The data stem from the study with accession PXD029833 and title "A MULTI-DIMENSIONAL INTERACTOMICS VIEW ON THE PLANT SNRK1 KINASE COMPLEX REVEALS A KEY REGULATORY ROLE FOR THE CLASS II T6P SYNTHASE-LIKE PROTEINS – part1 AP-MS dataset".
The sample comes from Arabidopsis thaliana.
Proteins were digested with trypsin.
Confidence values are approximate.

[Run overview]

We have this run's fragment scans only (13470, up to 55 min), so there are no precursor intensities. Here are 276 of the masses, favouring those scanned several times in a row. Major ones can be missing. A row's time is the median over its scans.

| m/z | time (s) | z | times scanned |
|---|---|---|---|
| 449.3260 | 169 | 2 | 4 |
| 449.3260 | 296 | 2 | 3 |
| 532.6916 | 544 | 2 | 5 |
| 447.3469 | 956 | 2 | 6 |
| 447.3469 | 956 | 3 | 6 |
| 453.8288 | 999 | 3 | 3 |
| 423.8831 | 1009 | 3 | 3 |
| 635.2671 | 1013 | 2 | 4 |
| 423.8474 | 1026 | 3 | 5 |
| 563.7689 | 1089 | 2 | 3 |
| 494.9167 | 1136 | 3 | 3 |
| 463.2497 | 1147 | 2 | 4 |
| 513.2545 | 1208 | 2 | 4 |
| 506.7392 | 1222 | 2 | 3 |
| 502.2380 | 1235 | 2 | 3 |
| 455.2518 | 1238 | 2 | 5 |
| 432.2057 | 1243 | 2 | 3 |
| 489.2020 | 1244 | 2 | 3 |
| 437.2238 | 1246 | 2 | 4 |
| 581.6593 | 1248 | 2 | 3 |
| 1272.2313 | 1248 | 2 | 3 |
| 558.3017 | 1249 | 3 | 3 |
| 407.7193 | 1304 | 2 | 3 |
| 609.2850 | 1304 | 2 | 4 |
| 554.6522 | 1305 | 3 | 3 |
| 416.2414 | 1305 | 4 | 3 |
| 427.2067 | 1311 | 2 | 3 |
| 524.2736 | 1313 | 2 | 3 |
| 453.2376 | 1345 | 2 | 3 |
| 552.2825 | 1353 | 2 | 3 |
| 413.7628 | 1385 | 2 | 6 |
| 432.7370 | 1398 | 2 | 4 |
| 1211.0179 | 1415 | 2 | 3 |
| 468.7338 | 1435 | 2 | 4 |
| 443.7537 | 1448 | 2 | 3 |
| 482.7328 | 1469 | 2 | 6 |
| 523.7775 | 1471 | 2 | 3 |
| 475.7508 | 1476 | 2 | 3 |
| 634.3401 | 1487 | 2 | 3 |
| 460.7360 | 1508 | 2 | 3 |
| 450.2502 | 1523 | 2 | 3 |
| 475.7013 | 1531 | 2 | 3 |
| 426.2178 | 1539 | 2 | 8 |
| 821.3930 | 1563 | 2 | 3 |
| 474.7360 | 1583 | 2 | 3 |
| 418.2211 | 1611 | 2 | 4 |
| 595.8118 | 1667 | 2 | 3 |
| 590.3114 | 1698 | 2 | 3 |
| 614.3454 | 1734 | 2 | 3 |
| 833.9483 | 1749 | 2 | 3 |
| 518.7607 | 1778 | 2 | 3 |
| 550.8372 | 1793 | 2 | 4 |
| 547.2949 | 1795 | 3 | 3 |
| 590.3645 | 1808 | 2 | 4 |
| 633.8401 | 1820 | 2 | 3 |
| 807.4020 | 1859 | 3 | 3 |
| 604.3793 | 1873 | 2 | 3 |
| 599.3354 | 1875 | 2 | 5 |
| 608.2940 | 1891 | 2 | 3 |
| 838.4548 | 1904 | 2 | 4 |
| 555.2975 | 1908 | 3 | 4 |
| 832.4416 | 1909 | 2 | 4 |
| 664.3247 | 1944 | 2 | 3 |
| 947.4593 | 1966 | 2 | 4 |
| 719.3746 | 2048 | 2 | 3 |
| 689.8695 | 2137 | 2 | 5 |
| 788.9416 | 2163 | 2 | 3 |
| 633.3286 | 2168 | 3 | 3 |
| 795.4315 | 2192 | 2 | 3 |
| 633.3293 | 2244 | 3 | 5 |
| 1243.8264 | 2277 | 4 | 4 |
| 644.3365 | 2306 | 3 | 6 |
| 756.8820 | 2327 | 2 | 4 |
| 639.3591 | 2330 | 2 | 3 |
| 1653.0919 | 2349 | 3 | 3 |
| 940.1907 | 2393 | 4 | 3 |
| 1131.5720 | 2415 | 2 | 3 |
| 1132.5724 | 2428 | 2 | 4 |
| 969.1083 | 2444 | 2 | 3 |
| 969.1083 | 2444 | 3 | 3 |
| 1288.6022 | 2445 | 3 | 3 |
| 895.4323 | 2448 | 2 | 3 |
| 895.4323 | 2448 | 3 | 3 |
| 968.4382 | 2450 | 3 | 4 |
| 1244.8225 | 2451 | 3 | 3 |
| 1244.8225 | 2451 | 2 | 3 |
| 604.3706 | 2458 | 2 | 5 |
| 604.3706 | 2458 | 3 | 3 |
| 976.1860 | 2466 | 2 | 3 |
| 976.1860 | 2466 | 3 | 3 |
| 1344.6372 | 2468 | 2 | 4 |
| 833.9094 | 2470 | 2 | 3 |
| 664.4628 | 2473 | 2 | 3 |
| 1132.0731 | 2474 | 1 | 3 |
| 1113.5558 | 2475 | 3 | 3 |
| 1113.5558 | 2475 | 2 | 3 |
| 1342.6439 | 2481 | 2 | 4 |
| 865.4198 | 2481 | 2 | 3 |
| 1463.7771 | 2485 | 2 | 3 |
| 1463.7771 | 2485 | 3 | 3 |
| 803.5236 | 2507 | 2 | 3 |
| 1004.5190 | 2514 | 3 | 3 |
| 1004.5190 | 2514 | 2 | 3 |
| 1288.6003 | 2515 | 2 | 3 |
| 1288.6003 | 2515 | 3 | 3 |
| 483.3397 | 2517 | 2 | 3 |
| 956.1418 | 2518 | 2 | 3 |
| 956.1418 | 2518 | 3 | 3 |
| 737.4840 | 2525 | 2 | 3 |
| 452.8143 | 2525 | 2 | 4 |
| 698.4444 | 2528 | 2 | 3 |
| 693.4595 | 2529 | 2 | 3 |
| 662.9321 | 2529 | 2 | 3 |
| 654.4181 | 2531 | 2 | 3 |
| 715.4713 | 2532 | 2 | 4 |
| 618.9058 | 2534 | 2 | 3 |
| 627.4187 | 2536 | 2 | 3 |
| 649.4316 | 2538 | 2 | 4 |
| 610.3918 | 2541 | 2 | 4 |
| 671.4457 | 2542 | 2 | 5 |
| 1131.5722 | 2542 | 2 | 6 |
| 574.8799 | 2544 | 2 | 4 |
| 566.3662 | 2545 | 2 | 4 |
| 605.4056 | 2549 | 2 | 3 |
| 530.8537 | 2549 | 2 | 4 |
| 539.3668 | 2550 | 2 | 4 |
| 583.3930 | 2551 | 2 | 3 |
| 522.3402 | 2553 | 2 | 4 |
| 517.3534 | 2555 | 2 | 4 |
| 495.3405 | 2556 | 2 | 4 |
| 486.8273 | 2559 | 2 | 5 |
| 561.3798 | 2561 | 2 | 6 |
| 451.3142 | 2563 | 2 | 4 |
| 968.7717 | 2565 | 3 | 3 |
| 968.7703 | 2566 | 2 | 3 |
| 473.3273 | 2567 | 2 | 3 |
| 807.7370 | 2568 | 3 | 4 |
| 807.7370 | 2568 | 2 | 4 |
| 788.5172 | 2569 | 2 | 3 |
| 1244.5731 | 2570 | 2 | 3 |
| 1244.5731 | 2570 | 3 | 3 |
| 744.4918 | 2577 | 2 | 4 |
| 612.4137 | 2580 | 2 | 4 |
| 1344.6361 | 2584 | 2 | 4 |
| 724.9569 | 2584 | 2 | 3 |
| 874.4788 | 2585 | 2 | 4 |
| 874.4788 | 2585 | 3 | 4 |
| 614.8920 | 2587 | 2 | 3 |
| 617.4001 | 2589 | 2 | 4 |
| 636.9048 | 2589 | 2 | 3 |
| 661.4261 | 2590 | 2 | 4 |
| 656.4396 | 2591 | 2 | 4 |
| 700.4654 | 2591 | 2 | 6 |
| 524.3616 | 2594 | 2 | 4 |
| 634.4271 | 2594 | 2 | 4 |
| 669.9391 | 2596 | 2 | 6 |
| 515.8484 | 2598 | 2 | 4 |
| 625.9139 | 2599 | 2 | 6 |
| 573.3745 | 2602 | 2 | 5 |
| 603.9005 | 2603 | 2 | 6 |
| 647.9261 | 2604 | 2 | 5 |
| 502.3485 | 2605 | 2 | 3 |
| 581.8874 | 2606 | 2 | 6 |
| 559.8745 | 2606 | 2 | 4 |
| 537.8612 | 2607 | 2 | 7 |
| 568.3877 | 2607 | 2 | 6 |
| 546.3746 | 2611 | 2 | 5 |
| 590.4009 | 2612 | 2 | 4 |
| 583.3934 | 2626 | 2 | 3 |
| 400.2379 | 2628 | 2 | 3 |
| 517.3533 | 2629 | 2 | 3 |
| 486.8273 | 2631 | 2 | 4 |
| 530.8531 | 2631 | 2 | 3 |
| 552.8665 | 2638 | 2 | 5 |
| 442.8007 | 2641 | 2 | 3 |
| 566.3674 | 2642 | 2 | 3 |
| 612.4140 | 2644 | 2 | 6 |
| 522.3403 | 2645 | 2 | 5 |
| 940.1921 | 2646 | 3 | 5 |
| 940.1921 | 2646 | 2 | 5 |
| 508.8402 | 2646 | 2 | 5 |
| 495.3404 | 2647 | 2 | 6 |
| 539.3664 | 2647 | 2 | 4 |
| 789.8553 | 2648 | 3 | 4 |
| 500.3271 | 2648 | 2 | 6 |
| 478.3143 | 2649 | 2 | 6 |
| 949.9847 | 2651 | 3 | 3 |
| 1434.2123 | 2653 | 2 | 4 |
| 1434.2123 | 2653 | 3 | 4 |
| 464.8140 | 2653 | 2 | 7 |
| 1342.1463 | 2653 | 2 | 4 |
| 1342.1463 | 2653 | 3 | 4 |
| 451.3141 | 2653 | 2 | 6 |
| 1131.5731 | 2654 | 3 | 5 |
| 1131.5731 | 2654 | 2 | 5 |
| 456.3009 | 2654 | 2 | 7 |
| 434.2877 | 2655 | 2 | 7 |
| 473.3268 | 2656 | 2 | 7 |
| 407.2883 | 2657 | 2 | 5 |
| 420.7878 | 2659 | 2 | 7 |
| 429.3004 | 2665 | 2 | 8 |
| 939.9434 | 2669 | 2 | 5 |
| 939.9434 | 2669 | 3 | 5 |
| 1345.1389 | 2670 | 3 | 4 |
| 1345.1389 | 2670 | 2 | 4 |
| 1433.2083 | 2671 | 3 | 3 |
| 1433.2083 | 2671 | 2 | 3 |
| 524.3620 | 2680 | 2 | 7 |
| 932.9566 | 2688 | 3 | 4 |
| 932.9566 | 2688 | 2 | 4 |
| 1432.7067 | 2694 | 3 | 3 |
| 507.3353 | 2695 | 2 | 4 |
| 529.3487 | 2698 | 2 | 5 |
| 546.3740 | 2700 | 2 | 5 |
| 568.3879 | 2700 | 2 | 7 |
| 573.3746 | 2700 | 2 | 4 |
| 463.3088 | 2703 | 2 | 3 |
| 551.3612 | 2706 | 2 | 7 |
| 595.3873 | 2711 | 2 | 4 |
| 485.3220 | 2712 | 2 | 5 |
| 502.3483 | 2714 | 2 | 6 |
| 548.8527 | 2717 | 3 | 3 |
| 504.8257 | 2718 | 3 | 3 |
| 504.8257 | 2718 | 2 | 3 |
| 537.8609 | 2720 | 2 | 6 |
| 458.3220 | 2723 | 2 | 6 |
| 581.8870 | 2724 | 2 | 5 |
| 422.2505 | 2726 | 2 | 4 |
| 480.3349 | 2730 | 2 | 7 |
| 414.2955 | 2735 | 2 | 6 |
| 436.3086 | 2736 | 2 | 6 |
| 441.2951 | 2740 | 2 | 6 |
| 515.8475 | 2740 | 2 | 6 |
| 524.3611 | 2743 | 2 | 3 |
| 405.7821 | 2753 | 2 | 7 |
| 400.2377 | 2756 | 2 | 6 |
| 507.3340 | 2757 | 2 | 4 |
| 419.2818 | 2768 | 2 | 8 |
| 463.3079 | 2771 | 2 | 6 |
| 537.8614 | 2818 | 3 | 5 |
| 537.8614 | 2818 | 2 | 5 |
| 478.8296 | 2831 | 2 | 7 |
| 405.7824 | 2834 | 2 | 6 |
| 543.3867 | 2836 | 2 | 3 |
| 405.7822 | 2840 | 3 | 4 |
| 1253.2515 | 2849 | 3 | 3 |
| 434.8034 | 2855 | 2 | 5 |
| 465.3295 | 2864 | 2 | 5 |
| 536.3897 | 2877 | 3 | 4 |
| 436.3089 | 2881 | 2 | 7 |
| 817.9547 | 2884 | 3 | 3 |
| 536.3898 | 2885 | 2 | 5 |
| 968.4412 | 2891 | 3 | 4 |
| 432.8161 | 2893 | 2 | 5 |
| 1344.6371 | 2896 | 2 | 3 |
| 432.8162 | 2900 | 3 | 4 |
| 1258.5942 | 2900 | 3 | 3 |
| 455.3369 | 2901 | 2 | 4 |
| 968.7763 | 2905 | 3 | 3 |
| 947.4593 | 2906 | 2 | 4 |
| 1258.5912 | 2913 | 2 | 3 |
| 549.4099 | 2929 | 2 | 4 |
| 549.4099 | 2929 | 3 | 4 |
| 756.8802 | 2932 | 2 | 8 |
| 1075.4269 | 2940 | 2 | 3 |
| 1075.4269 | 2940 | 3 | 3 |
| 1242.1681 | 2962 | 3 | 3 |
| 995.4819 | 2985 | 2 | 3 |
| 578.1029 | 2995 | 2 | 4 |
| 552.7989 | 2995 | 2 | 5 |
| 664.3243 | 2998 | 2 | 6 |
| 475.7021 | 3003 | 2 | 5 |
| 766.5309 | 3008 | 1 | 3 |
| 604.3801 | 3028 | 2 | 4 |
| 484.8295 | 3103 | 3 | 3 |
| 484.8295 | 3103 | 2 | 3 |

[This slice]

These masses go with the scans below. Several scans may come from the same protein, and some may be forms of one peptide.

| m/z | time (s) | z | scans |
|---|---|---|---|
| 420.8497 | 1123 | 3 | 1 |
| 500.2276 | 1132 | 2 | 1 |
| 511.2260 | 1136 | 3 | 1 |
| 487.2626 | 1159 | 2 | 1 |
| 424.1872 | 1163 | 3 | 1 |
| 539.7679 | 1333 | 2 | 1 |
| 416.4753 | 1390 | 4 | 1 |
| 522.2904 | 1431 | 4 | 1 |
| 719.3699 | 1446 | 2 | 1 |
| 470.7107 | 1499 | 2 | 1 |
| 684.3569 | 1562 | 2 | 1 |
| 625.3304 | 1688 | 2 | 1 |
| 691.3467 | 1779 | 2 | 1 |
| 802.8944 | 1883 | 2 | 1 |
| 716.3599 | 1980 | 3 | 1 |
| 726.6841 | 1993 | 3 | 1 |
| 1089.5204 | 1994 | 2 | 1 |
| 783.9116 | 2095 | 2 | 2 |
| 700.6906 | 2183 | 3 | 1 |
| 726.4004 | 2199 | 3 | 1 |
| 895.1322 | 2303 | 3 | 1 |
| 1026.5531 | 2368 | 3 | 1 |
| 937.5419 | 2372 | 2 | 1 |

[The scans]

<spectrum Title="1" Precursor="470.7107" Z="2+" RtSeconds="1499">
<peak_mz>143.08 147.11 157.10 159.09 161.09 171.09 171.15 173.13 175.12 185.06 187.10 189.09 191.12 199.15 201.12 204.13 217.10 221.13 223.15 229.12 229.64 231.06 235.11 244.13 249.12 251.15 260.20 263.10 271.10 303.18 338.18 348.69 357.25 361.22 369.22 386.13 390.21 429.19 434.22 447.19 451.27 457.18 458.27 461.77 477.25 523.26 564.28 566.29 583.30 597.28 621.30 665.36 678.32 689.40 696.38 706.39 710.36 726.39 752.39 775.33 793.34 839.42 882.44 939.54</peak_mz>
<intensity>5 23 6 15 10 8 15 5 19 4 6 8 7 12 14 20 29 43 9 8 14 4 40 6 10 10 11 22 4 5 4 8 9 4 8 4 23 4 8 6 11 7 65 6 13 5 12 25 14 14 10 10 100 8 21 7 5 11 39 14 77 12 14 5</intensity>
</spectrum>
Match: FDGGSSWGK
Estimated probability: 0.99
Source protein: Protein RNA-directed DNA methylation 3 (RDM3, F4JW79)
Peak annotations:
ion	m/z
y1	147.11
imm. W	159.09
y2	204.13
a2	235.11
b2	263.10
y3	390.21
y4	477.25
y5	564.28
y6	621.30
y7	678.32
y8-H2O	775.33
y8	793.34

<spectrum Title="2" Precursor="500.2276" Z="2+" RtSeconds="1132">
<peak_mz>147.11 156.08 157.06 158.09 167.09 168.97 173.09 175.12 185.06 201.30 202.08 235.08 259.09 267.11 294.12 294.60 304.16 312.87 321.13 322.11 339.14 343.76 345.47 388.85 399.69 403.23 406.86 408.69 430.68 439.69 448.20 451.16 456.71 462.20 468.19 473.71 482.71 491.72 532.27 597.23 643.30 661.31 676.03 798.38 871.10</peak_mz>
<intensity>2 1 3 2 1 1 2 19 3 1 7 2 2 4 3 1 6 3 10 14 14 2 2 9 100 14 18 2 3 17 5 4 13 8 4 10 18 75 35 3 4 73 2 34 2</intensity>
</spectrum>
Match: SNHEEVER
Estimated probability: 0.99
Source protein: Splicing factor SF3a60 homolog (ATO, Q9FG01)
Peak annotations:
ion	m/z
y1-NH3	158.09
y1	175.12
b2-NH3	185.06
b2	202.08
EE internal	259.09
HE internal	267.11
y2	304.16
b3-H2O	321.13
b3-NH3	322.11
b3	339.14
y6(2+)	399.69
y3	403.23
y7-NH3(2+)	448.20
b4-NH3	451.16
y7(2+)	456.71
b4	468.19
precursor-NH3(2+)	491.72
y4	532.27
b5	597.23
y5-H2O	643.30
y5	661.31
y6	798.38

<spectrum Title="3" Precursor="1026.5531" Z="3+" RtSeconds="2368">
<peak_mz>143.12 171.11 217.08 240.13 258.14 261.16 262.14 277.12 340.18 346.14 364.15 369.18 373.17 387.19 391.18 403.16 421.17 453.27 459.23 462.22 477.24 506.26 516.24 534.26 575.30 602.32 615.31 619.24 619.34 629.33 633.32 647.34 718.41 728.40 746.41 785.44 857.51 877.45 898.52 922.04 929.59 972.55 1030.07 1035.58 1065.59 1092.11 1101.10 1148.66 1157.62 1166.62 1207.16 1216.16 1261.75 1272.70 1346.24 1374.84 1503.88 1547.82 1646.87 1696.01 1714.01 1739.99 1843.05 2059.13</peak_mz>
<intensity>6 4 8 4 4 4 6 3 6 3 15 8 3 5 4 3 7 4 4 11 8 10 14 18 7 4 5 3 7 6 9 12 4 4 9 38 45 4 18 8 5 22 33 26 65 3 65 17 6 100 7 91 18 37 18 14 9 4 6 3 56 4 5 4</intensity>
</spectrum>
Match: GISEFIVMAADTEPLEILLHLPLLAEDK
Estimated probability: 0.99
Source protein: a variant or close relative of Ribosomal protein L7Ae/L30e/S12e/Gadd45 family protein (At5g20160, F4K455)
Peak annotations:
ion	m/z
a2	143.12
b2	171.11
SE internal	217.08
b3-H2O	240.13
b3	258.14
FI internal	261.16
y2	262.14
EF internal	277.12
EPL internal	340.18
SEF-H2O internal	346.14
SEF internal	364.15
b4-H2O	369.18
y3-H2O	373.17
b4	387.19
y3	391.18
PLEI internal	453.27
y4	462.22
ISEF internal	477.24
a5	506.26
b5-H2O	516.24
b5	534.26
y5	575.30
a6	619.34
b6-H2O	629.33
b6	647.34
a7	718.41
b7-H2O	728.40
b7	746.41
y7	785.44
y15(2+)	857.51
b8	877.45
y8	898.52
y16(2+)	922.04
y17(2+)	972.55
y18(2+)	1030.07
y9	1035.58
y19(2+)	1065.59
y20-H2O(2+)	1092.11
y20(2+)	1101.10
y10	1148.66
y21-H2O(2+)	1157.62
y21(2+)	1166.62
y22-H2O(2+)	1207.16
y22(2+)	1216.16
y11	1261.75
y23(2+)	1272.70
y24(2+)	1346.24
y12	1374.84
y13	1503.88
y15-H2O	1696.01
y15	1714.01
y16	1843.05
y18	2059.13

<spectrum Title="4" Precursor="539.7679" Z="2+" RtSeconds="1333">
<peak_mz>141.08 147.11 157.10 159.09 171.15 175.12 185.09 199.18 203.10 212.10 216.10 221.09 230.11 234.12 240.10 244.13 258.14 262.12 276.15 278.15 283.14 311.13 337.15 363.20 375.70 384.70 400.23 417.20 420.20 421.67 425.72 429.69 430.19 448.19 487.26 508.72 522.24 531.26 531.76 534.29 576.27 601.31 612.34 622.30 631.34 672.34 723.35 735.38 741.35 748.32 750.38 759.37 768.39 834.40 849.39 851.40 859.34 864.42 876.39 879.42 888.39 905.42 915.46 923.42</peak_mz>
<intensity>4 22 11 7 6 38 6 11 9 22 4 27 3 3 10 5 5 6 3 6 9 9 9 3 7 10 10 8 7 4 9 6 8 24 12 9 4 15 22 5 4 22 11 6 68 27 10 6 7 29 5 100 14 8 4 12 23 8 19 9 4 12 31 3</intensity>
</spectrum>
Match: YGVSANSPQR
Estimated probability: 0.99
Source protein: Replication protein A 70 kDa DNA-binding subunit C (RPA1C, Q9FHJ6)
Peak annotations:
ion	m/z
y1	175.12
b2	221.09
GVS internal	244.13
VSA internal	258.14
y3	400.23
y4	487.26
y5	601.31
y6	672.34
y7-H2O	741.35
y7	759.37
y9	915.46

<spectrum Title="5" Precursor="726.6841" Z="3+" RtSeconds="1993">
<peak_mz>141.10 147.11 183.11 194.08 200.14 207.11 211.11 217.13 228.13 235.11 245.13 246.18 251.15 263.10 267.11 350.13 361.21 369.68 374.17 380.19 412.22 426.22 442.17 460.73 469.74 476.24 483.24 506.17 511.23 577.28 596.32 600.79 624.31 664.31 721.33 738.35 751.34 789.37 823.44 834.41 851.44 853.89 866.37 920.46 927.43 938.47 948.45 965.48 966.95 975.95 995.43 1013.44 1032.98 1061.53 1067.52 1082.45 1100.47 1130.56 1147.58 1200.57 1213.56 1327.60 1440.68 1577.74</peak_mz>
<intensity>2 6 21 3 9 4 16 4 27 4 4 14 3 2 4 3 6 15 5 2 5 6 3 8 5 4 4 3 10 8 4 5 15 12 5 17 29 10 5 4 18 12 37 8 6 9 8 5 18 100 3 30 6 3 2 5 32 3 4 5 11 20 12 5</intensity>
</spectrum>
Match: LNPFEHLNLSFDSSTDDVK
Estimated probability: 0.99
Source protein: Chaperone DnaJ-domain superfamily protein (At5g22080, Q9C580)
Peak annotations:
ion	m/z
y1	147.11
a2	200.14
SF-CO internal	207.11
b2-NH3	211.11
PF-CO internal	217.13
b2	228.13
SF internal	235.11
PF internal	245.13
y2	246.18
HL internal	251.15
FD internal	263.10
EH internal	267.11
SFD internal	350.13
y3	361.21
b6(2+)	369.68
PFE internal	374.17
EHL internal	380.19
b7(2+)	426.22
y4	476.24
PFEH internal	511.23
y5	577.28
PFEHL internal	624.31
y6	664.31
b6-NH3	721.33
b6	738.35
y7	751.34
y14(2+)	789.37
a7	823.44
b7-NH3	834.41
b7	851.44
y15(2+)	853.89
y8	866.37
y16(2+)	927.43
b8-NH3	948.45
b8	965.48
y17(2+)	975.95
y9-H2O	995.43
y9	1013.44
y18(2+)	1032.98
b9-NH3	1061.53
y10	1100.47
b10-H2O	1147.58
y11	1213.56
y12	1327.60
y13	1440.68
y14	1577.74

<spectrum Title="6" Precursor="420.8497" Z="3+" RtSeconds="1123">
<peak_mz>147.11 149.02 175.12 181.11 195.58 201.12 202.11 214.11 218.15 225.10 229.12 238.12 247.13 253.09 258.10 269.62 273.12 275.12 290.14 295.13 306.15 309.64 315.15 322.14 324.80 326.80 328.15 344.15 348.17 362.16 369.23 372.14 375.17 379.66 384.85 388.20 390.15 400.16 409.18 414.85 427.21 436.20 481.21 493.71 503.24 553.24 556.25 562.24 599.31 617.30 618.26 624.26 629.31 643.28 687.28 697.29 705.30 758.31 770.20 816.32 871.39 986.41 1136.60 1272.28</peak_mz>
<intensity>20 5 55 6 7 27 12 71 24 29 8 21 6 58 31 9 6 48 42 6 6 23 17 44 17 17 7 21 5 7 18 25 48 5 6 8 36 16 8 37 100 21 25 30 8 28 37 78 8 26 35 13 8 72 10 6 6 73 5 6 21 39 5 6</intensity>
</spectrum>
Match: HHDLDSEHDR
Estimated probability: 0.99
Source protein: E3 ubiquitin ligase PARAQUAT TOLERANCE 3 (PQT3, F4JP52)
Peak annotations:
ion	m/z
y1	175.12
b3(2+)	195.58
DL-CO internal	201.12
y3(2+)	214.11
HD-CO internal	225.10
DL internal	229.12
a2	247.13
HD internal	253.09
y4-H2O(2+)	269.62
y2-NH3	273.12
b2	275.12
y2	290.14
b5(2+)	309.64
y5(2+)	322.14
b6-H2O(2+)	344.15
a3	362.16
b3-H2O	372.14
y9(3+)	375.17
y6(2+)	379.66
b3	390.15
precursor-H2O(3+)	414.85
y3	427.21
y7(2+)	436.20
HDLD internal	481.21
y8(2+)	493.71
b4	503.24
y9-H2O(2+)	553.24
y4	556.25
y9(2+)	562.24
b5	618.26
y5	643.28
b6-H2O	687.28
b6	705.30
y6	758.31
b7-H2O	816.32
y7	871.39
y8	986.41

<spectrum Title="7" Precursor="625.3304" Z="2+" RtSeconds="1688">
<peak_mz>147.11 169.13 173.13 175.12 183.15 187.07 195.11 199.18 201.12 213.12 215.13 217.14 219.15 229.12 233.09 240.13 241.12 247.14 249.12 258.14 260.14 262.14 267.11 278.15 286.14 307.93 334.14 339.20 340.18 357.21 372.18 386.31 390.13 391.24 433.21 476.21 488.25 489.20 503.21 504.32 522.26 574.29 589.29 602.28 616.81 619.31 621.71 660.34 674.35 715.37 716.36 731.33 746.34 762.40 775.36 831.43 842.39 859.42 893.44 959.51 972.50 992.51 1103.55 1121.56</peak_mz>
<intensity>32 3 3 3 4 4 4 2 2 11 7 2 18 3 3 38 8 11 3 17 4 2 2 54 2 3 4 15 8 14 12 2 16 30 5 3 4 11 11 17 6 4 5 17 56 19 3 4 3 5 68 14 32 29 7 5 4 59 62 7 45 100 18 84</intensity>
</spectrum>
Match: KEVMEEIIMK
Estimated probability: 0.99
Source protein: hypothetical protein (AT9943_LOCUS5020, A0A7G2E4G7)
Peak annotations:
ion	m/z
y1	147.11
EV-CO internal	201.12
EV internal	229.12
b2-H2O	240.13
b2-NH3	241.12
b2	258.14
y2-H2O	260.14
y2	278.15
b3-H2O	339.20
b3-NH3	340.18
b3	357.21
EEI internal	372.18
MEE internal	390.13
y3	391.24
b4	488.25
EVME internal	489.20
MEEI internal	503.21
y4	504.32
precursor-NH3(2+)	616.81
b6	746.34
y6	762.40
a7	831.43
b7-NH3	842.39
b7	859.42
y7	893.44
b8	972.50
y8	992.51
b9	1103.55
y9	1121.56

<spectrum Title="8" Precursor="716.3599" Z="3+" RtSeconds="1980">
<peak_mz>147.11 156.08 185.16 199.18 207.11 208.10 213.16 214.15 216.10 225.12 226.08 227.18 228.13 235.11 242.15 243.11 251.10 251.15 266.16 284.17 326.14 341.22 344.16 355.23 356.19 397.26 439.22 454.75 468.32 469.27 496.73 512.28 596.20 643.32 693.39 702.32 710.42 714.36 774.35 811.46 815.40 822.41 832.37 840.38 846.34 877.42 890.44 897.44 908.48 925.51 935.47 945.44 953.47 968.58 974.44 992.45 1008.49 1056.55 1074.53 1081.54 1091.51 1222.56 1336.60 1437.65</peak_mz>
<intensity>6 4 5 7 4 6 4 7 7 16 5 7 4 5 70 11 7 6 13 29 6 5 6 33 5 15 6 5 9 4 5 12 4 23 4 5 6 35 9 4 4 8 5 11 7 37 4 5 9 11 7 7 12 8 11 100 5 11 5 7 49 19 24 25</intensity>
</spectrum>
Match: IQLLNQTNMVDYAMDIHK
Estimated probability: 0.99
Source protein: Eukaryotic translation initiation factor 3 subunit E (TIF3E1, Q9C5Z3)
Peak annotations:
ion	m/z
y1	147.11
LL-CO internal	199.18
YA-CO internal	207.11
a2	214.15
TN internal	216.10
b2-NH3	225.12
LL internal	227.18
LN internal	228.13
YA internal	235.11
b2	242.15
NQ internal	243.11
IH internal	251.15
y2-H2O	266.16
y2	284.17
NQT-H2O internal	326.14
LLN internal	341.22
NQT internal	344.16
b3	355.23
LNQ internal	356.19
y3	397.26
y7(2+)	439.22
b4	468.32
QLLN internal	469.27
y8(2+)	496.73
y4	512.28
y5	643.32
b6-NH3	693.39
b6	710.42
y6	714.36
y13-H2O(2+)	774.35
b7	811.46
y14(2+)	840.38
y7	877.42
b8-NH3	908.48
b8	925.51
y16(2+)	953.47
y8-H2O	974.44
y8	992.45
y17-H2O(2+)	1008.49
b9	1056.55
y9	1091.51
y10	1222.56
y11	1336.60
y12	1437.65

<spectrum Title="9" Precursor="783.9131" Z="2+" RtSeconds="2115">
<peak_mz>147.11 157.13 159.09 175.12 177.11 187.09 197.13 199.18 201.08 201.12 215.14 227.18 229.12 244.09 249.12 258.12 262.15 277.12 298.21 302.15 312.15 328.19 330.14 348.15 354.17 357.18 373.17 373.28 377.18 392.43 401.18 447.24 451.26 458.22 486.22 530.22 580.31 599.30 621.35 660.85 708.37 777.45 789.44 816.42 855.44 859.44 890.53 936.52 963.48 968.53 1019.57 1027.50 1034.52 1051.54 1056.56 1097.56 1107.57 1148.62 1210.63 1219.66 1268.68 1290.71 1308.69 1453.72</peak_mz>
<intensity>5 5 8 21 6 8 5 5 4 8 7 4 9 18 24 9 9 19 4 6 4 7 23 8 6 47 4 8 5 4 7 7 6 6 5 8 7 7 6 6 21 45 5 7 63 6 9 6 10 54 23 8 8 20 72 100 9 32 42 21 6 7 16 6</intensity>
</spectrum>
Match: IDQLEIFQEYLR
Estimated probability: 0.99
Source protein: Pre-mRNA-processing protein 40B (PRP40B, F4JCC1)
Peak annotations:
ion	m/z
y1	175.12
a2	201.12
b2	229.12
DQ internal	244.09
b3	357.18
y3	451.26
DQLE internal	486.22
y4	580.31
b5	599.30
y10-H2O(2+)	660.85
y5	708.37
y6	855.44
b7	859.44
y7	968.53
y8	1097.56
y9	1210.63
y11	1453.72
Another precursor seems to contribute: EFAAEEISSMVLIK, charge 2, m/z 783.91; its peaks: y1 147.11, b2 277.12, b3 348.15, y3 373.28, y7 777.45, y9 1019.57, y10 1148.62, y11 1219.66

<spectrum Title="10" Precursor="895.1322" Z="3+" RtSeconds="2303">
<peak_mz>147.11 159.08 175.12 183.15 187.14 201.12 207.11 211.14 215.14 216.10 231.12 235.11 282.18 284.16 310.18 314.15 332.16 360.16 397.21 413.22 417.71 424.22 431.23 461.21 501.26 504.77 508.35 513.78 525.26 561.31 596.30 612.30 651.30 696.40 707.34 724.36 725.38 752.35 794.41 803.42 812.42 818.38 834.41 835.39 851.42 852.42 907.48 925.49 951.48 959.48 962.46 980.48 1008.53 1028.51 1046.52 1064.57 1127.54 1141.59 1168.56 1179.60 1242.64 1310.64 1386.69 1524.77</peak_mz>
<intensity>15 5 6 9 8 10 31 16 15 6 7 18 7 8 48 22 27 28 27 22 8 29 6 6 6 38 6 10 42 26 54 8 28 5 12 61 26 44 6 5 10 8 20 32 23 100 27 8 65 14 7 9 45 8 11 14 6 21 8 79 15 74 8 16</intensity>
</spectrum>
Match: AYPLADSQLSITIMDLVQQATNYK
Estimated probability: 0.90
Source protein: a variant or close relative of Ribosomal protein L7Ae/L30e/S12e/Gadd45 family protein (At5g20160, F4K455)
Peak annotations:
ion	m/z
y1	147.11
PL-CO internal	183.15
IT-CO internal	187.14
LS internal	201.12
a2	207.11
PL internal	211.14
IT internal	215.14
SQ internal	216.10
b2	235.11
PLA internal	282.18
y2	310.18
b3-H2O	314.15
b3	332.16
IMD internal	360.16
PLAD internal	397.21
y7-H2O(2+)	417.71
y3	424.22
TIMD internal	461.21
y4	525.26
y5	596.30
PLADSQ internal	612.30
y6-NH3	707.34
y6	724.36
y7-H2O	834.41
y7-NH3	835.39
y7	852.42
y8	951.48
b9	959.48
b10-H2O	1028.51
b10	1046.52
y9	1064.57
b11-H2O	1141.59
y10	1179.60
b12-H2O	1242.64
y11	1310.64
y13	1524.77

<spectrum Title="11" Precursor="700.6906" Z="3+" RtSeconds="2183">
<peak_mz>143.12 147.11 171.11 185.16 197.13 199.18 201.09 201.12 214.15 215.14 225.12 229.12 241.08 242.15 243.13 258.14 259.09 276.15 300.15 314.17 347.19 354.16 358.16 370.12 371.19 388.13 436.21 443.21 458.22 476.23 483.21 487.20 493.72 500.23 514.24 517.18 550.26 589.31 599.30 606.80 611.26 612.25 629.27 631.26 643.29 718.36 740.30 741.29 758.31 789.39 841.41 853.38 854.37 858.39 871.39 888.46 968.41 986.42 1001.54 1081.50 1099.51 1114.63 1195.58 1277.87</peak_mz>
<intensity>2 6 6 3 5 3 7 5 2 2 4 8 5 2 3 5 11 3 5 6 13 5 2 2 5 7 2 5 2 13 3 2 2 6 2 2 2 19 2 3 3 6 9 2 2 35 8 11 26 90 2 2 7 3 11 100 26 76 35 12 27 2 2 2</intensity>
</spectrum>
Match: QLEEEEIDIIVAEIEAEK
Estimated probability: 0.99
Source protein: Proteasome subunit alpha type-7-A (PAD1, P30186)
Peak annotations:
ion	m/z
VA-CO internal	143.12
y1	147.11
VA internal	171.11
AE internal	201.09
ID-CO internal	201.12
a2	214.15
LE-CO internal	215.14
b2-NH3	225.12
ID internal	229.12
EE-H2O internal	241.08
b2	242.15
LE internal	243.13
y2-H2O	258.14
EE internal	259.09
y2	276.15
VAE internal	300.15
AEI internal	314.17
y3	347.19
b3-NH3	354.16
EID internal	358.16
EEE-H2O internal	370.12
b3	371.19
EEE internal	388.13
AEIE internal	443.21
y4-H2O	458.22
y4	476.23
b4-NH3	483.21
EEID internal	487.20
b4	500.23
y5	589.31
b5-H2O	611.26
b5-NH3	612.25
b5	629.27
y6	718.36
b6-H2O	740.30
b6-NH3	741.29
b6	758.31
y7	789.39
b7-H2O	853.38
b7-NH3	854.37
b7	871.39
y8	888.46
b8-H2O	968.41
b8	986.42
y9	1001.54
b9-H2O	1081.50
b9	1099.51
y10	1114.63

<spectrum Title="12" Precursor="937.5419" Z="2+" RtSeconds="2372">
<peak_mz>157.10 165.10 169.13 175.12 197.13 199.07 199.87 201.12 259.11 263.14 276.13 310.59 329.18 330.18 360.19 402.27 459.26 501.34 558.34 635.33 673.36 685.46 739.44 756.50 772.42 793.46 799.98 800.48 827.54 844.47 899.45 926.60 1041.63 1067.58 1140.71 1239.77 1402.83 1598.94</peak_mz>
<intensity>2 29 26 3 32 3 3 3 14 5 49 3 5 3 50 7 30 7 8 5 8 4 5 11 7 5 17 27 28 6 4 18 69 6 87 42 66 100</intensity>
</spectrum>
Match: FQPVYVVDVAAAIVAALK
Estimated probability: 0.99
Source protein: NADH dehydrogenase [ubiquinone] 1 alpha subcomplex subunit 9, mitochondrial (At2g20360, Q9SK66)
Peak annotations:
ion	m/z
PV-CO internal	169.13
PV internal	197.13
b2-NH3	259.11
VY internal	263.14
b2	276.13
PVY internal	360.19
y4	402.27
PVYV internal	459.26
y5	501.34
b5	635.33
PVYVVD internal	673.36
y7	685.46
y8	756.50
y16(2+)	799.98
y16(2+) iso1	800.48
y9	827.54
y10	926.60
y11	1041.63
y12	1140.71
y13	1239.77
y14	1402.83
y16	1598.94

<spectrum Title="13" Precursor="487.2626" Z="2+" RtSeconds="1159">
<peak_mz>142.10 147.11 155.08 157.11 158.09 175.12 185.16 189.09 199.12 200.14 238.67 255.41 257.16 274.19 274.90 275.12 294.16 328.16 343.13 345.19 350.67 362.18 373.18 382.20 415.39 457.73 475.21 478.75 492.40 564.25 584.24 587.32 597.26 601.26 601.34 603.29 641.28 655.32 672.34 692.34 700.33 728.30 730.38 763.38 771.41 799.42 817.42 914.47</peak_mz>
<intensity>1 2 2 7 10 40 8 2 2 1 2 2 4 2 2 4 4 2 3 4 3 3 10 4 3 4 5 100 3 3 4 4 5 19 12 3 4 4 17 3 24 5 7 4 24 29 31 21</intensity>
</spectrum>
Match: RSEGGNVVR
Estimated probability: 0.99
Source protein: E3 ubiquitin ligase PARAQUAT TOLERANCE 3 (PQT3, F4JP52)
Peak annotations:
ion	m/z
y1-H2O	157.11
y1-NH3	158.09
y1	175.12
y2-NH3	257.16
y2	274.19
GGNV internal	328.16
a3	345.19
b7(2+)	350.67
b3	373.18
precursor-NH3(2+)	478.75
b6-NH3	584.24
b6	601.26
y6	601.34
a7	672.34
b7	700.33
y7	730.38
a8	771.41
b8	799.42
y8	817.42

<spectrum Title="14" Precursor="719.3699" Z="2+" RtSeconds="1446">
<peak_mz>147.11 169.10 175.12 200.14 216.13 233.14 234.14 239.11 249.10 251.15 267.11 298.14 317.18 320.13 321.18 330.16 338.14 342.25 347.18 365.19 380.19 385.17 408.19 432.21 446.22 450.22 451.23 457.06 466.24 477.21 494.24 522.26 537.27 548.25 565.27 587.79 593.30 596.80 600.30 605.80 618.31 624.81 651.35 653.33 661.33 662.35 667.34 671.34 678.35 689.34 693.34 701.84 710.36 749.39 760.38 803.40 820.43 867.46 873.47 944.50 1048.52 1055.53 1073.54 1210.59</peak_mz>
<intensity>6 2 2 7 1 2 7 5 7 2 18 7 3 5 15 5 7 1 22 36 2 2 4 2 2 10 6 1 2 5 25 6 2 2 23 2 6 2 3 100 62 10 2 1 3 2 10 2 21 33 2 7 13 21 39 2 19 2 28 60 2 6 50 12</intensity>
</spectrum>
Match: NLHEALAAPAESSK
Estimated probability: 0.99
Source protein: Protein METHYLENE BLUE SENSITIVITY 2 (MBS2, Q9FFD8)
Peak annotations:
ion	m/z
y1	147.11
AP internal	169.10
a2	200.14
y2-H2O	216.13
y2	234.14
HE-CO internal	239.11
HE-H2O internal	249.10
LH internal	251.15
HE internal	267.11
PAE internal	298.14
HEA-H2O internal	320.13
y3	321.18
HEA internal	338.14
b3-H2O	347.18
b3	365.19
LHE internal	380.19
PAES internal	385.17
y4-H2O	432.21
y4	450.22
LHEA internal	451.23
a4	466.24
b4-NH3	477.21
b4	494.24
y11(2+)	537.27
b5-NH3	548.25
b5	565.27
y12-H2O(2+)	596.80
y6-H2O	600.30
y12(2+)	605.80
y6	618.31
b6-NH3	661.33
y13(2+)	662.35
y7-H2O	671.34
b6	678.35
y7	689.34
precursor-H2O(2+)	710.36
b7	749.39
y8	760.38
b8-NH3	803.40
b8	820.43
y9	873.47
y10	944.50
y11-H2O	1055.53
y11	1073.54
y12	1210.59

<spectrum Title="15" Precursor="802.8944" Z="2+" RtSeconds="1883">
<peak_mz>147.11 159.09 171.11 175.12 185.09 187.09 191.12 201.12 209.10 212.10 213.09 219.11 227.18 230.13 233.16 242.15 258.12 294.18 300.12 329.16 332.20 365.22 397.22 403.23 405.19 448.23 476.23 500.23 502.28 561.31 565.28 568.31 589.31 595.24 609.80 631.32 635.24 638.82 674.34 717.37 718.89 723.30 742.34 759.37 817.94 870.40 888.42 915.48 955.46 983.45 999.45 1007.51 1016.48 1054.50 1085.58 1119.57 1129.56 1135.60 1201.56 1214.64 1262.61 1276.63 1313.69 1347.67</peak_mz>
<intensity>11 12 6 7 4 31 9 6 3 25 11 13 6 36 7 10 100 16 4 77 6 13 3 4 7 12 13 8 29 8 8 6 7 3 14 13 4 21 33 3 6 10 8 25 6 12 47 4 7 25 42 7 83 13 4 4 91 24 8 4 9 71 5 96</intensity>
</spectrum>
Match: AWAFLQEQEHAFK
Estimated probability: 0.99
Source protein: hypothetical protein (AT9943_LOCUS5020, A0A7G2E4G7)
Peak annotations:
ion	m/z
y1	147.11
imm. W	159.09
AF-CO internal	191.12
HA internal	209.10
AF internal	219.11
a2	230.13
LQ internal	242.15
b2	258.12
y2	294.18
b3	329.16
AFL internal	332.20
y3	365.22
WAF internal	405.19
a4	448.23
b4	476.23
y8-NH3(2+)	500.23
y4	502.28
a5	561.31
y9(2+)	565.28
b5	589.31
y5	631.32
y10(2+)	638.82
y11(2+)	674.34
b6	717.37
y6-NH3	742.34
y6	759.37
y7-H2O	870.40
y7	888.42
y8-NH3	999.45
y8	1016.48
y9	1129.56
y10	1276.63
y11	1347.67

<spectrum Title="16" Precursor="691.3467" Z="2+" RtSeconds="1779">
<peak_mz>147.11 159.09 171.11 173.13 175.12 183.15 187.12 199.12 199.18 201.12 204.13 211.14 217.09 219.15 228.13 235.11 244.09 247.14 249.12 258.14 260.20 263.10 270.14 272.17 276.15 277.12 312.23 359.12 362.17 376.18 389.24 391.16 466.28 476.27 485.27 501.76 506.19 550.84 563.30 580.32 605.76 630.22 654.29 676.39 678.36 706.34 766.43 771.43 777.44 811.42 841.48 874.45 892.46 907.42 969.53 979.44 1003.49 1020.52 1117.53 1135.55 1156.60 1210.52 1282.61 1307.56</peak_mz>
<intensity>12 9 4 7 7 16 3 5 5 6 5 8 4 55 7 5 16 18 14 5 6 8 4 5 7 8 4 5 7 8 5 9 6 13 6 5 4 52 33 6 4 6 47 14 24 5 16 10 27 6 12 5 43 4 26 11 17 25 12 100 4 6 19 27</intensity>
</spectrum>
Match: VFDQDTISSLEK
Estimated probability: 0.99
Source protein: SUPPRESSOR-OF-WHITE-APRICOT/SURP RNA-binding domain containing protein 1 (SWAP1, O49570)
Peak annotations:
ion	m/z
y1	147.11
IS-CO internal	173.13
IS internal	201.12
a2	219.15
FD-CO internal	235.11
DQ internal	244.09
b2	247.14
y2-H2O	258.14
FD internal	263.10
y2	276.15
DQD internal	359.12
b3	362.17
y3	389.24
FDQ internal	391.16
y4	476.27
y9-H2O(2+)	501.76
FDQD internal	506.19
y5	563.30
y6	676.39
y7	777.44
y8-H2O	874.45
y8	892.46
y9-NH3	1003.49
y9	1020.52
y10-H2O	1117.53
y10	1135.55
y11	1282.61

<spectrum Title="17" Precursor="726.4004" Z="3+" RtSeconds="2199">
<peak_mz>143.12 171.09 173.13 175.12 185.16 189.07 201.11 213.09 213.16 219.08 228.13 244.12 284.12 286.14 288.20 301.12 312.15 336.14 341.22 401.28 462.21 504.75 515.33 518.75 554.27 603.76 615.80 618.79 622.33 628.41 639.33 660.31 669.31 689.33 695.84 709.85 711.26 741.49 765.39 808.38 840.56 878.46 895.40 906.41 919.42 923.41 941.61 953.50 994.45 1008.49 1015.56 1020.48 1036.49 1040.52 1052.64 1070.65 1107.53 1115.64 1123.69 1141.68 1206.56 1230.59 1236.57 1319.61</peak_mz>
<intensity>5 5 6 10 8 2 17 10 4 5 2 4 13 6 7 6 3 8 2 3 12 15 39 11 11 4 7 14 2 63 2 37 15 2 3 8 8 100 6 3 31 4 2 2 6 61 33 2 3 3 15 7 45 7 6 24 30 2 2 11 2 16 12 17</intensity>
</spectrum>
Match: LVTGHNADDIAETVLLNILR
Estimated probability: 0.99
Source protein: Cytoplasmic tRNA 2-thiolation protein 1 (NCS6, O64862)
Peak annotations:
ion	m/z
y1	175.12
a2	185.16
b2	213.16
LN internal	228.13
y2	288.20
LLN internal	341.22
y3	401.28
b9(2+)	462.21
y4	515.33
b10(2+)	518.75
b11(2+)	554.27
b12(2+)	618.79
b6	622.33
y5	628.41
b13-H2O(2+)	660.31
b13(2+)	669.31
b14-H2O(2+)	709.85
y6	741.49
b8	808.38
y7	840.56
b9	923.41
y8	941.61
b10	1036.49
y9-H2O	1052.64
y9	1070.65
b11	1107.53
y10	1141.68
b12	1236.57
b13-H2O	1319.61

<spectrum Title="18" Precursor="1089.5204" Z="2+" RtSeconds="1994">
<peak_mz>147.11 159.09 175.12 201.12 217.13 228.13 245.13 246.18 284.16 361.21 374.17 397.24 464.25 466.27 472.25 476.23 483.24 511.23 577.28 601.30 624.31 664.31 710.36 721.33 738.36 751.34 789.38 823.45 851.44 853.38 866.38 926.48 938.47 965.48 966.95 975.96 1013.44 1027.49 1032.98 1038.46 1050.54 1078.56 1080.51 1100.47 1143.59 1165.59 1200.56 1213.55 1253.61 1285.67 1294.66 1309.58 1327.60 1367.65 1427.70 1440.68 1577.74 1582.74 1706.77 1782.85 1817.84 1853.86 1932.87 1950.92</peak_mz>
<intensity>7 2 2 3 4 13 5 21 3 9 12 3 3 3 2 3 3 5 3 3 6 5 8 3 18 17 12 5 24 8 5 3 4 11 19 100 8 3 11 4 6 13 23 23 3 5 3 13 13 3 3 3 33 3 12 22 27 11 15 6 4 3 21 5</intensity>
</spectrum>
The same neutral mass as scan 5, in a different charge state and at about the same time. Recurring here: that scan's y10, y11, y12, y13, y14, y14(2+), y17(2+) and y18(2+).
Match: LNPFEHLNLSFDSSTDDVK
Estimated probability: 0.99
Source protein: Chaperone DnaJ-domain superfamily protein (At5g22080, Q9C580)
Peak annotations:
ion	m/z
y1	147.11
LS internal	201.12
PF-CO internal	217.13
b2	228.13
PF internal	245.13
y2	246.18
y3	361.21
PFE internal	374.17
b4	472.25
y4	476.23
PFEH internal	511.23
y5	577.28
b5	601.30
PFEHL internal	624.31
y6	664.31
a6	710.36
b6-NH3	721.33
b6	738.36
y7	751.34
y14(2+)	789.38
a7	823.45
b7	851.44
y8	866.38
b8	965.48
b17(2+)	966.95
y17(2+)	975.96
y9	1013.44
y18(2+)	1032.98
b9	1078.56
precursor-H2O(2+)	1080.51
y10	1100.47
b10	1165.59
y11	1213.55
b11-H2O	1294.66
y12-H2O	1309.58
y12	1327.60
b12	1427.70
y13	1440.68
y14	1577.74
y15	1706.77
b16	1817.84
y16	1853.86
b17	1932.87
y17	1950.92

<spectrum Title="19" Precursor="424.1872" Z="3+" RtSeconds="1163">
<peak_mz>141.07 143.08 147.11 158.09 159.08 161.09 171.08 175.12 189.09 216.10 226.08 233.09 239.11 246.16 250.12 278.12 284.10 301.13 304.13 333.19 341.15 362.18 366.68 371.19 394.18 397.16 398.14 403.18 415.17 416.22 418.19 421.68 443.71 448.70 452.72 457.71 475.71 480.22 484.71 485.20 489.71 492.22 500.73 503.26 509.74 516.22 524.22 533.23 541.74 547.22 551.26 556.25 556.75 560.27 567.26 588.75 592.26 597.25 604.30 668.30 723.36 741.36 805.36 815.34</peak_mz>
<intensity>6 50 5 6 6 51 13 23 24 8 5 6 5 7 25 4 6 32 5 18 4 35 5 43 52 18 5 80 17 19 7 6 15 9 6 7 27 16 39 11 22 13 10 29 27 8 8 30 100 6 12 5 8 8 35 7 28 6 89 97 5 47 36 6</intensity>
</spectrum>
Match: STNYHTSM[Oxidation]SAR
Estimated probability: 0.99
Source protein: SUPPRESSOR-OF-WHITE-APRICOT/SURP RNA-binding domain containing protein 1 (SWAP1, O49570)
Peak annotations:
ion	m/z
SA-H2O internal	141.07
y1-NH3	158.09
SA internal	159.08
a2	161.09
b2-H2O	171.08
y1	175.12
b2	189.09
TN internal	216.10
HT internal	239.11
y2	246.16
YH internal	301.13
y3	333.19
y7-CH4SO(2+)	371.19
y7-H2O(2+)	394.18
y7(2+)	403.18
NYH internal	415.17
y4-CH4SO	416.22
precursor-H2O(3+)	418.19
y8-H2O(2+)	475.71
y4	480.22
y5-CH4SO	503.26
y9-CH4SO(2+)	509.74
TNYH internal	516.22
y9-NH3(2+)	533.23
y9(2+)	541.74
y10-CH4SO(2+)	560.27
y5	567.26
y10(2+)	592.26
y6-CH4SO	604.30
y6	668.30
y7-CH4SO	741.36
y7	805.36

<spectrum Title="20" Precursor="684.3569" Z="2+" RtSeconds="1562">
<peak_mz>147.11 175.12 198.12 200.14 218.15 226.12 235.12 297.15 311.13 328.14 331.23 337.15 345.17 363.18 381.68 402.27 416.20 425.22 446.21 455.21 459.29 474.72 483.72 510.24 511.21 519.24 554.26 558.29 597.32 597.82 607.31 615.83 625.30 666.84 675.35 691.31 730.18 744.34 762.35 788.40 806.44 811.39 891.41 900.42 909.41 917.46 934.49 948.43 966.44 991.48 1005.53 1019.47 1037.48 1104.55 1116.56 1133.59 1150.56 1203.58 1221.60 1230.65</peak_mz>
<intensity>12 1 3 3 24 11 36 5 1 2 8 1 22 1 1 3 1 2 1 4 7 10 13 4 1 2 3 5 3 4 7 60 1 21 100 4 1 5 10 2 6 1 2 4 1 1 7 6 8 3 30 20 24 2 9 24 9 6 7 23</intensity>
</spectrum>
Match: HPQAQEAFGALAK
Estimated probability: 0.99
Source protein: Chaperone DnaJ-domain superfamily protein (At5g22080, Q9C580)
Peak annotations:
ion	m/z
y1	147.11
PQ-CO internal	198.12
y2-H2O	200.14
y2	218.15
PQ internal	226.12
b2	235.12
PQA internal	297.15
y3	331.23
b3-H2O	345.17
b3	363.18
b7(2+)	381.68
y4	402.27
b4-H2O	416.20
PQAQ internal	425.22
b8-H2O(2+)	446.21
b8(2+)	455.21
y5	459.29
b9-H2O(2+)	474.72
b9(2+)	483.72
b10-H2O(2+)	510.24
b10(2+)	519.24
PQAQE internal	554.26
y11-H2O(2+)	558.29
y12-NH3(2+)	607.31
y12(2+)	615.83
PQAQEA internal	625.30
precursor-H2O(2+)	675.35
b6	691.31
b7-H2O	744.34
b7	762.35
y8	806.44
b8-H2O	891.41
b8	909.41
y9-NH3	917.46
y9	934.49
b9-H2O	948.43
b9	966.44
y10	1005.53
b10-H2O	1019.47
b10	1037.48
y11-NH3	1116.56
y11	1133.59
b11	1150.56
b12-H2O	1203.58
b12	1221.60
y12	1230.65

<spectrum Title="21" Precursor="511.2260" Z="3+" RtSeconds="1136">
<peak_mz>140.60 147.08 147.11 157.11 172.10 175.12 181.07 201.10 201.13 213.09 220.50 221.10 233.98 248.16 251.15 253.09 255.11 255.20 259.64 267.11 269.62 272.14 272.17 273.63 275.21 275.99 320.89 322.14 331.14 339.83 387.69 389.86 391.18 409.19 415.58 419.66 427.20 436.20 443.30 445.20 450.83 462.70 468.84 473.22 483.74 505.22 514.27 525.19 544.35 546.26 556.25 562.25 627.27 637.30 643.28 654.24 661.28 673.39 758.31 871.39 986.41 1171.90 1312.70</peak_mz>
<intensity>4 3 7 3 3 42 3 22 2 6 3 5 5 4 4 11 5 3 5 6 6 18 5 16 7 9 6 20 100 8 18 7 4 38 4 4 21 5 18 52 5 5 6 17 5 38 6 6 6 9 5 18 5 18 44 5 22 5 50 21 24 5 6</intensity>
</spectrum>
Compared with scan 6, the neutral mass is about 271.13 Da heavier. The peaks in common include scan 6's y4, y5, y5(2+), y6, y7, y7(2+), y8 and y9(2+). Shifted by that mass, divided by the ion's charge: scan 6's b2 to 546.26 (b4 here), b3 to 661.28 (b5 here), b3(2+) to 331.14 (b5(2+) here), b5(2+) to 445.20 (b7(2+) here).
Match: DRHHDLDSEHDR
Estimated probability: 0.99
Source protein: E3 ubiquitin ligase PARAQUAT TOLERANCE 3 (PQT3, F4JP52)
Peak annotations:
ion	m/z
y1-H2O	157.11
y1	175.12
HD internal	253.09
b2-NH3	255.11
y4-H2O(2+)	269.62
b2	272.14
b4(2+)	273.63
y5(2+)	322.14
b5(2+)	331.14
b6(2+)	387.69
b3-H2O	391.18
b3	409.19
y3	427.20
y7(2+)	436.20
b7(2+)	445.20
precursor-H2O(3+)	505.22
b4	546.26
y4	556.25
y9(2+)	562.25
y5	643.28
b5	661.28
y6	758.31
y7	871.39
y8	986.41
Another precursor seems to contribute: HEEEETTETPAKK, charge 3, m/z 510.24; its peaks: y1 147.11, b2 267.11, y2 275.21, y4 443.30, b4 525.19, y5 544.35, b5 654.24, y6 673.39

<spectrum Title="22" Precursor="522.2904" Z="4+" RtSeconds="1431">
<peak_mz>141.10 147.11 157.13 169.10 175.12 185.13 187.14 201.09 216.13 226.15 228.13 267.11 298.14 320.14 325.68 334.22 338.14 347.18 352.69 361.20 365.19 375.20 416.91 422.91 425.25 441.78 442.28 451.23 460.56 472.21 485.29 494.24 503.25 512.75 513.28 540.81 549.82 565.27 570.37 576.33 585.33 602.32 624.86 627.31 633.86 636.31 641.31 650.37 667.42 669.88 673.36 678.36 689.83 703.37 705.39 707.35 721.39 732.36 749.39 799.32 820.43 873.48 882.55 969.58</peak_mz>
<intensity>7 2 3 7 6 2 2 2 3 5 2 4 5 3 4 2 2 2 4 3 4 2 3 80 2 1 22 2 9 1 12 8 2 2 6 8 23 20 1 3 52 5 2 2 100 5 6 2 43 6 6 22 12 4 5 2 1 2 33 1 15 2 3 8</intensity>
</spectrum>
Relative to scan 14, the neutral mass is about 648.41 Da heavier. Recurring here: that scan's b3, b4, b5, b6, b7 and b8. Shifted by that mass: that scan's y2 to 882.55 (y8 here), y3 to 969.58 (y9 here).
Match: NLHEALAAPAESSKPKPGIR
Estimated probability: 0.99
Source protein: Protein METHYLENE BLUE SENSITIVITY 2 (MBS2, Q9FFD8)
Peak annotations:
ion	m/z
AP-CO internal	141.10
AL-CO internal	157.13
AP internal	169.10
y1	175.12
AL internal	185.13
EA internal	201.09
SK internal	216.13
KP internal	226.15
b2	228.13
HE internal	267.11
PAE internal	298.14
HEA-H2O internal	320.14
y6(2+)	334.22
HEA internal	338.14
b3-H2O	347.18
b3	365.19
b7(2+)	375.20
y12(3+)	422.91
y4-NH3	425.25
y8(2+)	441.78
y4	442.28
LHEA internal	451.23
PAESS internal	472.21
y9(2+)	485.29
b4	494.24
y10-H2O(2+)	540.81
y10(2+)	549.82
b5	565.27
y5	570.37
y11-H2O(2+)	576.33
y11(2+)	585.33
y12-H2O(2+)	624.86
y12(2+)	633.86
y6	667.42
b6	678.36
b7-NH3	732.36
b7	749.39
b8	820.43
y8	882.55
y9	969.58

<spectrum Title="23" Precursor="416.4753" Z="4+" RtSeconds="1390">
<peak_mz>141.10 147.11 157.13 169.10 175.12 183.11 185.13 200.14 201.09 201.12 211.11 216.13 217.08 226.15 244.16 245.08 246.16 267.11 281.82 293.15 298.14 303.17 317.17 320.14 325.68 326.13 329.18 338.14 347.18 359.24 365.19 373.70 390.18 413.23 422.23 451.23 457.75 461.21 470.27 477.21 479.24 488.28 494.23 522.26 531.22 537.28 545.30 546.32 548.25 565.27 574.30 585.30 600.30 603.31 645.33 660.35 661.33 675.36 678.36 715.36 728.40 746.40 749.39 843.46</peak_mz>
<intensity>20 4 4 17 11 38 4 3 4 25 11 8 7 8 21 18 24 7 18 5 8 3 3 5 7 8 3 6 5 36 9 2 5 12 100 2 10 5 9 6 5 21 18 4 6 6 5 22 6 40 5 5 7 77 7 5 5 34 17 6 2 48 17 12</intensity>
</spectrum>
Compared with scan 14, the neutral mass is about 225.15 Da heavier. The peaks in common include scan 14's b3, b4, b5, b6, b7 and y1. Moved by the same mass: that scan's y3 to 546.32 (y5 here), y4 to 675.36 (y6 here), y6 to 843.46 (y8 here).
Match: NLHEALAAPAESSKPK
Estimated probability: 0.99
Source protein: Protein METHYLENE BLUE SENSITIVITY 2 (MBS2, Q9FFD8)
Peak annotations:
ion	m/z
AP-CO internal	141.10
y1	147.11
AL-CO internal	157.13
AP internal	169.10
AL internal	185.13
a2	200.14
EA internal	201.09
b2-NH3	211.11
SK internal	216.13
ES internal	217.08
y2-H2O	226.15
y2	244.16
HE internal	267.11
y8(3+)	281.82
PAE internal	298.14
SSK internal	303.17
HEA-H2O internal	320.14
y10(3+)	329.18
HEA internal	338.14
b3-H2O	347.18
b3	365.19
y7(2+)	373.70
y8-H2O(2+)	413.23
y8(2+)	422.23
y9(2+)	457.75
b4-NH3	477.21
b4	494.23
y5	546.32
b5-NH3	548.25
b5	565.27
PAESSK internal	600.30
b6-H2O	660.35
b6-NH3	661.33
y6	675.36
b6	678.36
y7	746.40
b7	749.39
y8	843.46

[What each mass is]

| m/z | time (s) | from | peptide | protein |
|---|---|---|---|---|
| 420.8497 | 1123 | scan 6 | HHDLDSEHDR | PQT3 |
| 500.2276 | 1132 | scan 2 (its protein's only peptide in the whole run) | SNHEEVER | ATO (rests on one peptide) |
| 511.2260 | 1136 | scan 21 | DRHHDLDSEHDR | PQT3 |
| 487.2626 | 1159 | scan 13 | RSEGGNVVR | PQT3 |
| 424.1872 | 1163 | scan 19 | STNYHTSM[Oxidation]SAR | SWAP1 |
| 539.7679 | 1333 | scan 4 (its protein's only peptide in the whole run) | YGVSANSPQR | RPA1C (rests on one peptide) |
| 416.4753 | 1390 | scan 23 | NLHEALAAPAESSKPK | MBS2 |
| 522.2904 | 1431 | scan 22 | NLHEALAAPAESSKPKPGIR | MBS2 |
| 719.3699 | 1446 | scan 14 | NLHEALAAPAESSK | MBS2 |
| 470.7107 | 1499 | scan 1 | FDGGSSWGK | RDM3 |
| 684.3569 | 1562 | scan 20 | HPQAQEAFGALAK | Chaperone DnaJ-domain superfamily protein (Q9C580) |
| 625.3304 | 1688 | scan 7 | KEVMEEIIMK | hypothetical protein (A0A7G2E4G7) |
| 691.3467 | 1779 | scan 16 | VFDQDTISSLEK | SWAP1 |
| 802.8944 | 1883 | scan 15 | AWAFLQEQEHAFK | hypothetical protein (A0A7G2E4G7) |
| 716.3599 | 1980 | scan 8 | IQLLNQTNMVDYAMDIHK | TIF3E1 |
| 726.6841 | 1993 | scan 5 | LNPFEHLNLSFDSSTDDVK | Chaperone DnaJ-domain superfamily protein (Q9C580) |
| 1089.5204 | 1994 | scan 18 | LNPFEHLNLSFDSSTDDVK | Chaperone DnaJ-domain superfamily protein (Q9C580) |
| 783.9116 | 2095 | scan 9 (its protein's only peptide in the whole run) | IDQLEIFQEYLR | PRP40B (rests on one peptide) |
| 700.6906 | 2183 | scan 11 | QLEEEEIDIIVAEIEAEK | PAD1 |
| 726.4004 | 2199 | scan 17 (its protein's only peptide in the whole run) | LVTGHNADDIAETVLLNILR | NCS6 (rests on one peptide) |
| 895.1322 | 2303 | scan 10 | AYPLADSQLSITIMDLVQQATNYK | a variant or close relative of Ribosomal protein L7Ae/L30e/S12e/Gadd45 family protein (F4K455) |
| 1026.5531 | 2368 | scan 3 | GISEFIVMAADTEPLEILLHLPLLAEDK | a variant or close relative of Ribosomal protein L7Ae/L30e/S12e/Gadd45 family protein (F4K455) |
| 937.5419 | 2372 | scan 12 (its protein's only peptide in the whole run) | FQPVYVVDVAAAIVAALK | At2g20360 (rests on one peptide) |

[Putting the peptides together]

- Scans 3 and 10: 2 peptides of Ribosomal protein L7Ae/L30e/S12e/Gadd45 family protein (At5g20160, F4K455) or of its close relatives.
- Scans 5, 18 and 20: 2 peptides of Chaperone DnaJ-domain superfamily protein (At5g22080, Q9C580). These scans cover residues 37-55 and 72-84 of its 246 residues.
- Scans 6, 13 and 21: 3 peptides of E3 ubiquitin ligase PARAQUAT TOLERANCE 3 (PQT3, F4JP52). These scans cover residues 610-618 and 685-696 of its 826 residues.
- Scans 7 and 15: 2 peptides of hypothetical protein (AT9943_LOCUS5020, A0A7G2E4G7). These scans cover residues 193-202 and 878-890 of its 906 residues.
- Scans 14, 22 and 23: 3 peptides of Protein METHYLENE BLUE SENSITIVITY 2 (MBS2, Q9FFD8). These scans cover residues 80-99 of its 104 residues.
- Scans 16 and 19: 2 peptides of SUPPRESSOR-OF-WHITE-APRICOT/SURP RNA-binding domain containing protein 1 (SWAP1, O49570). These scans cover residues 391-402 and 636-646 of its 650 residues.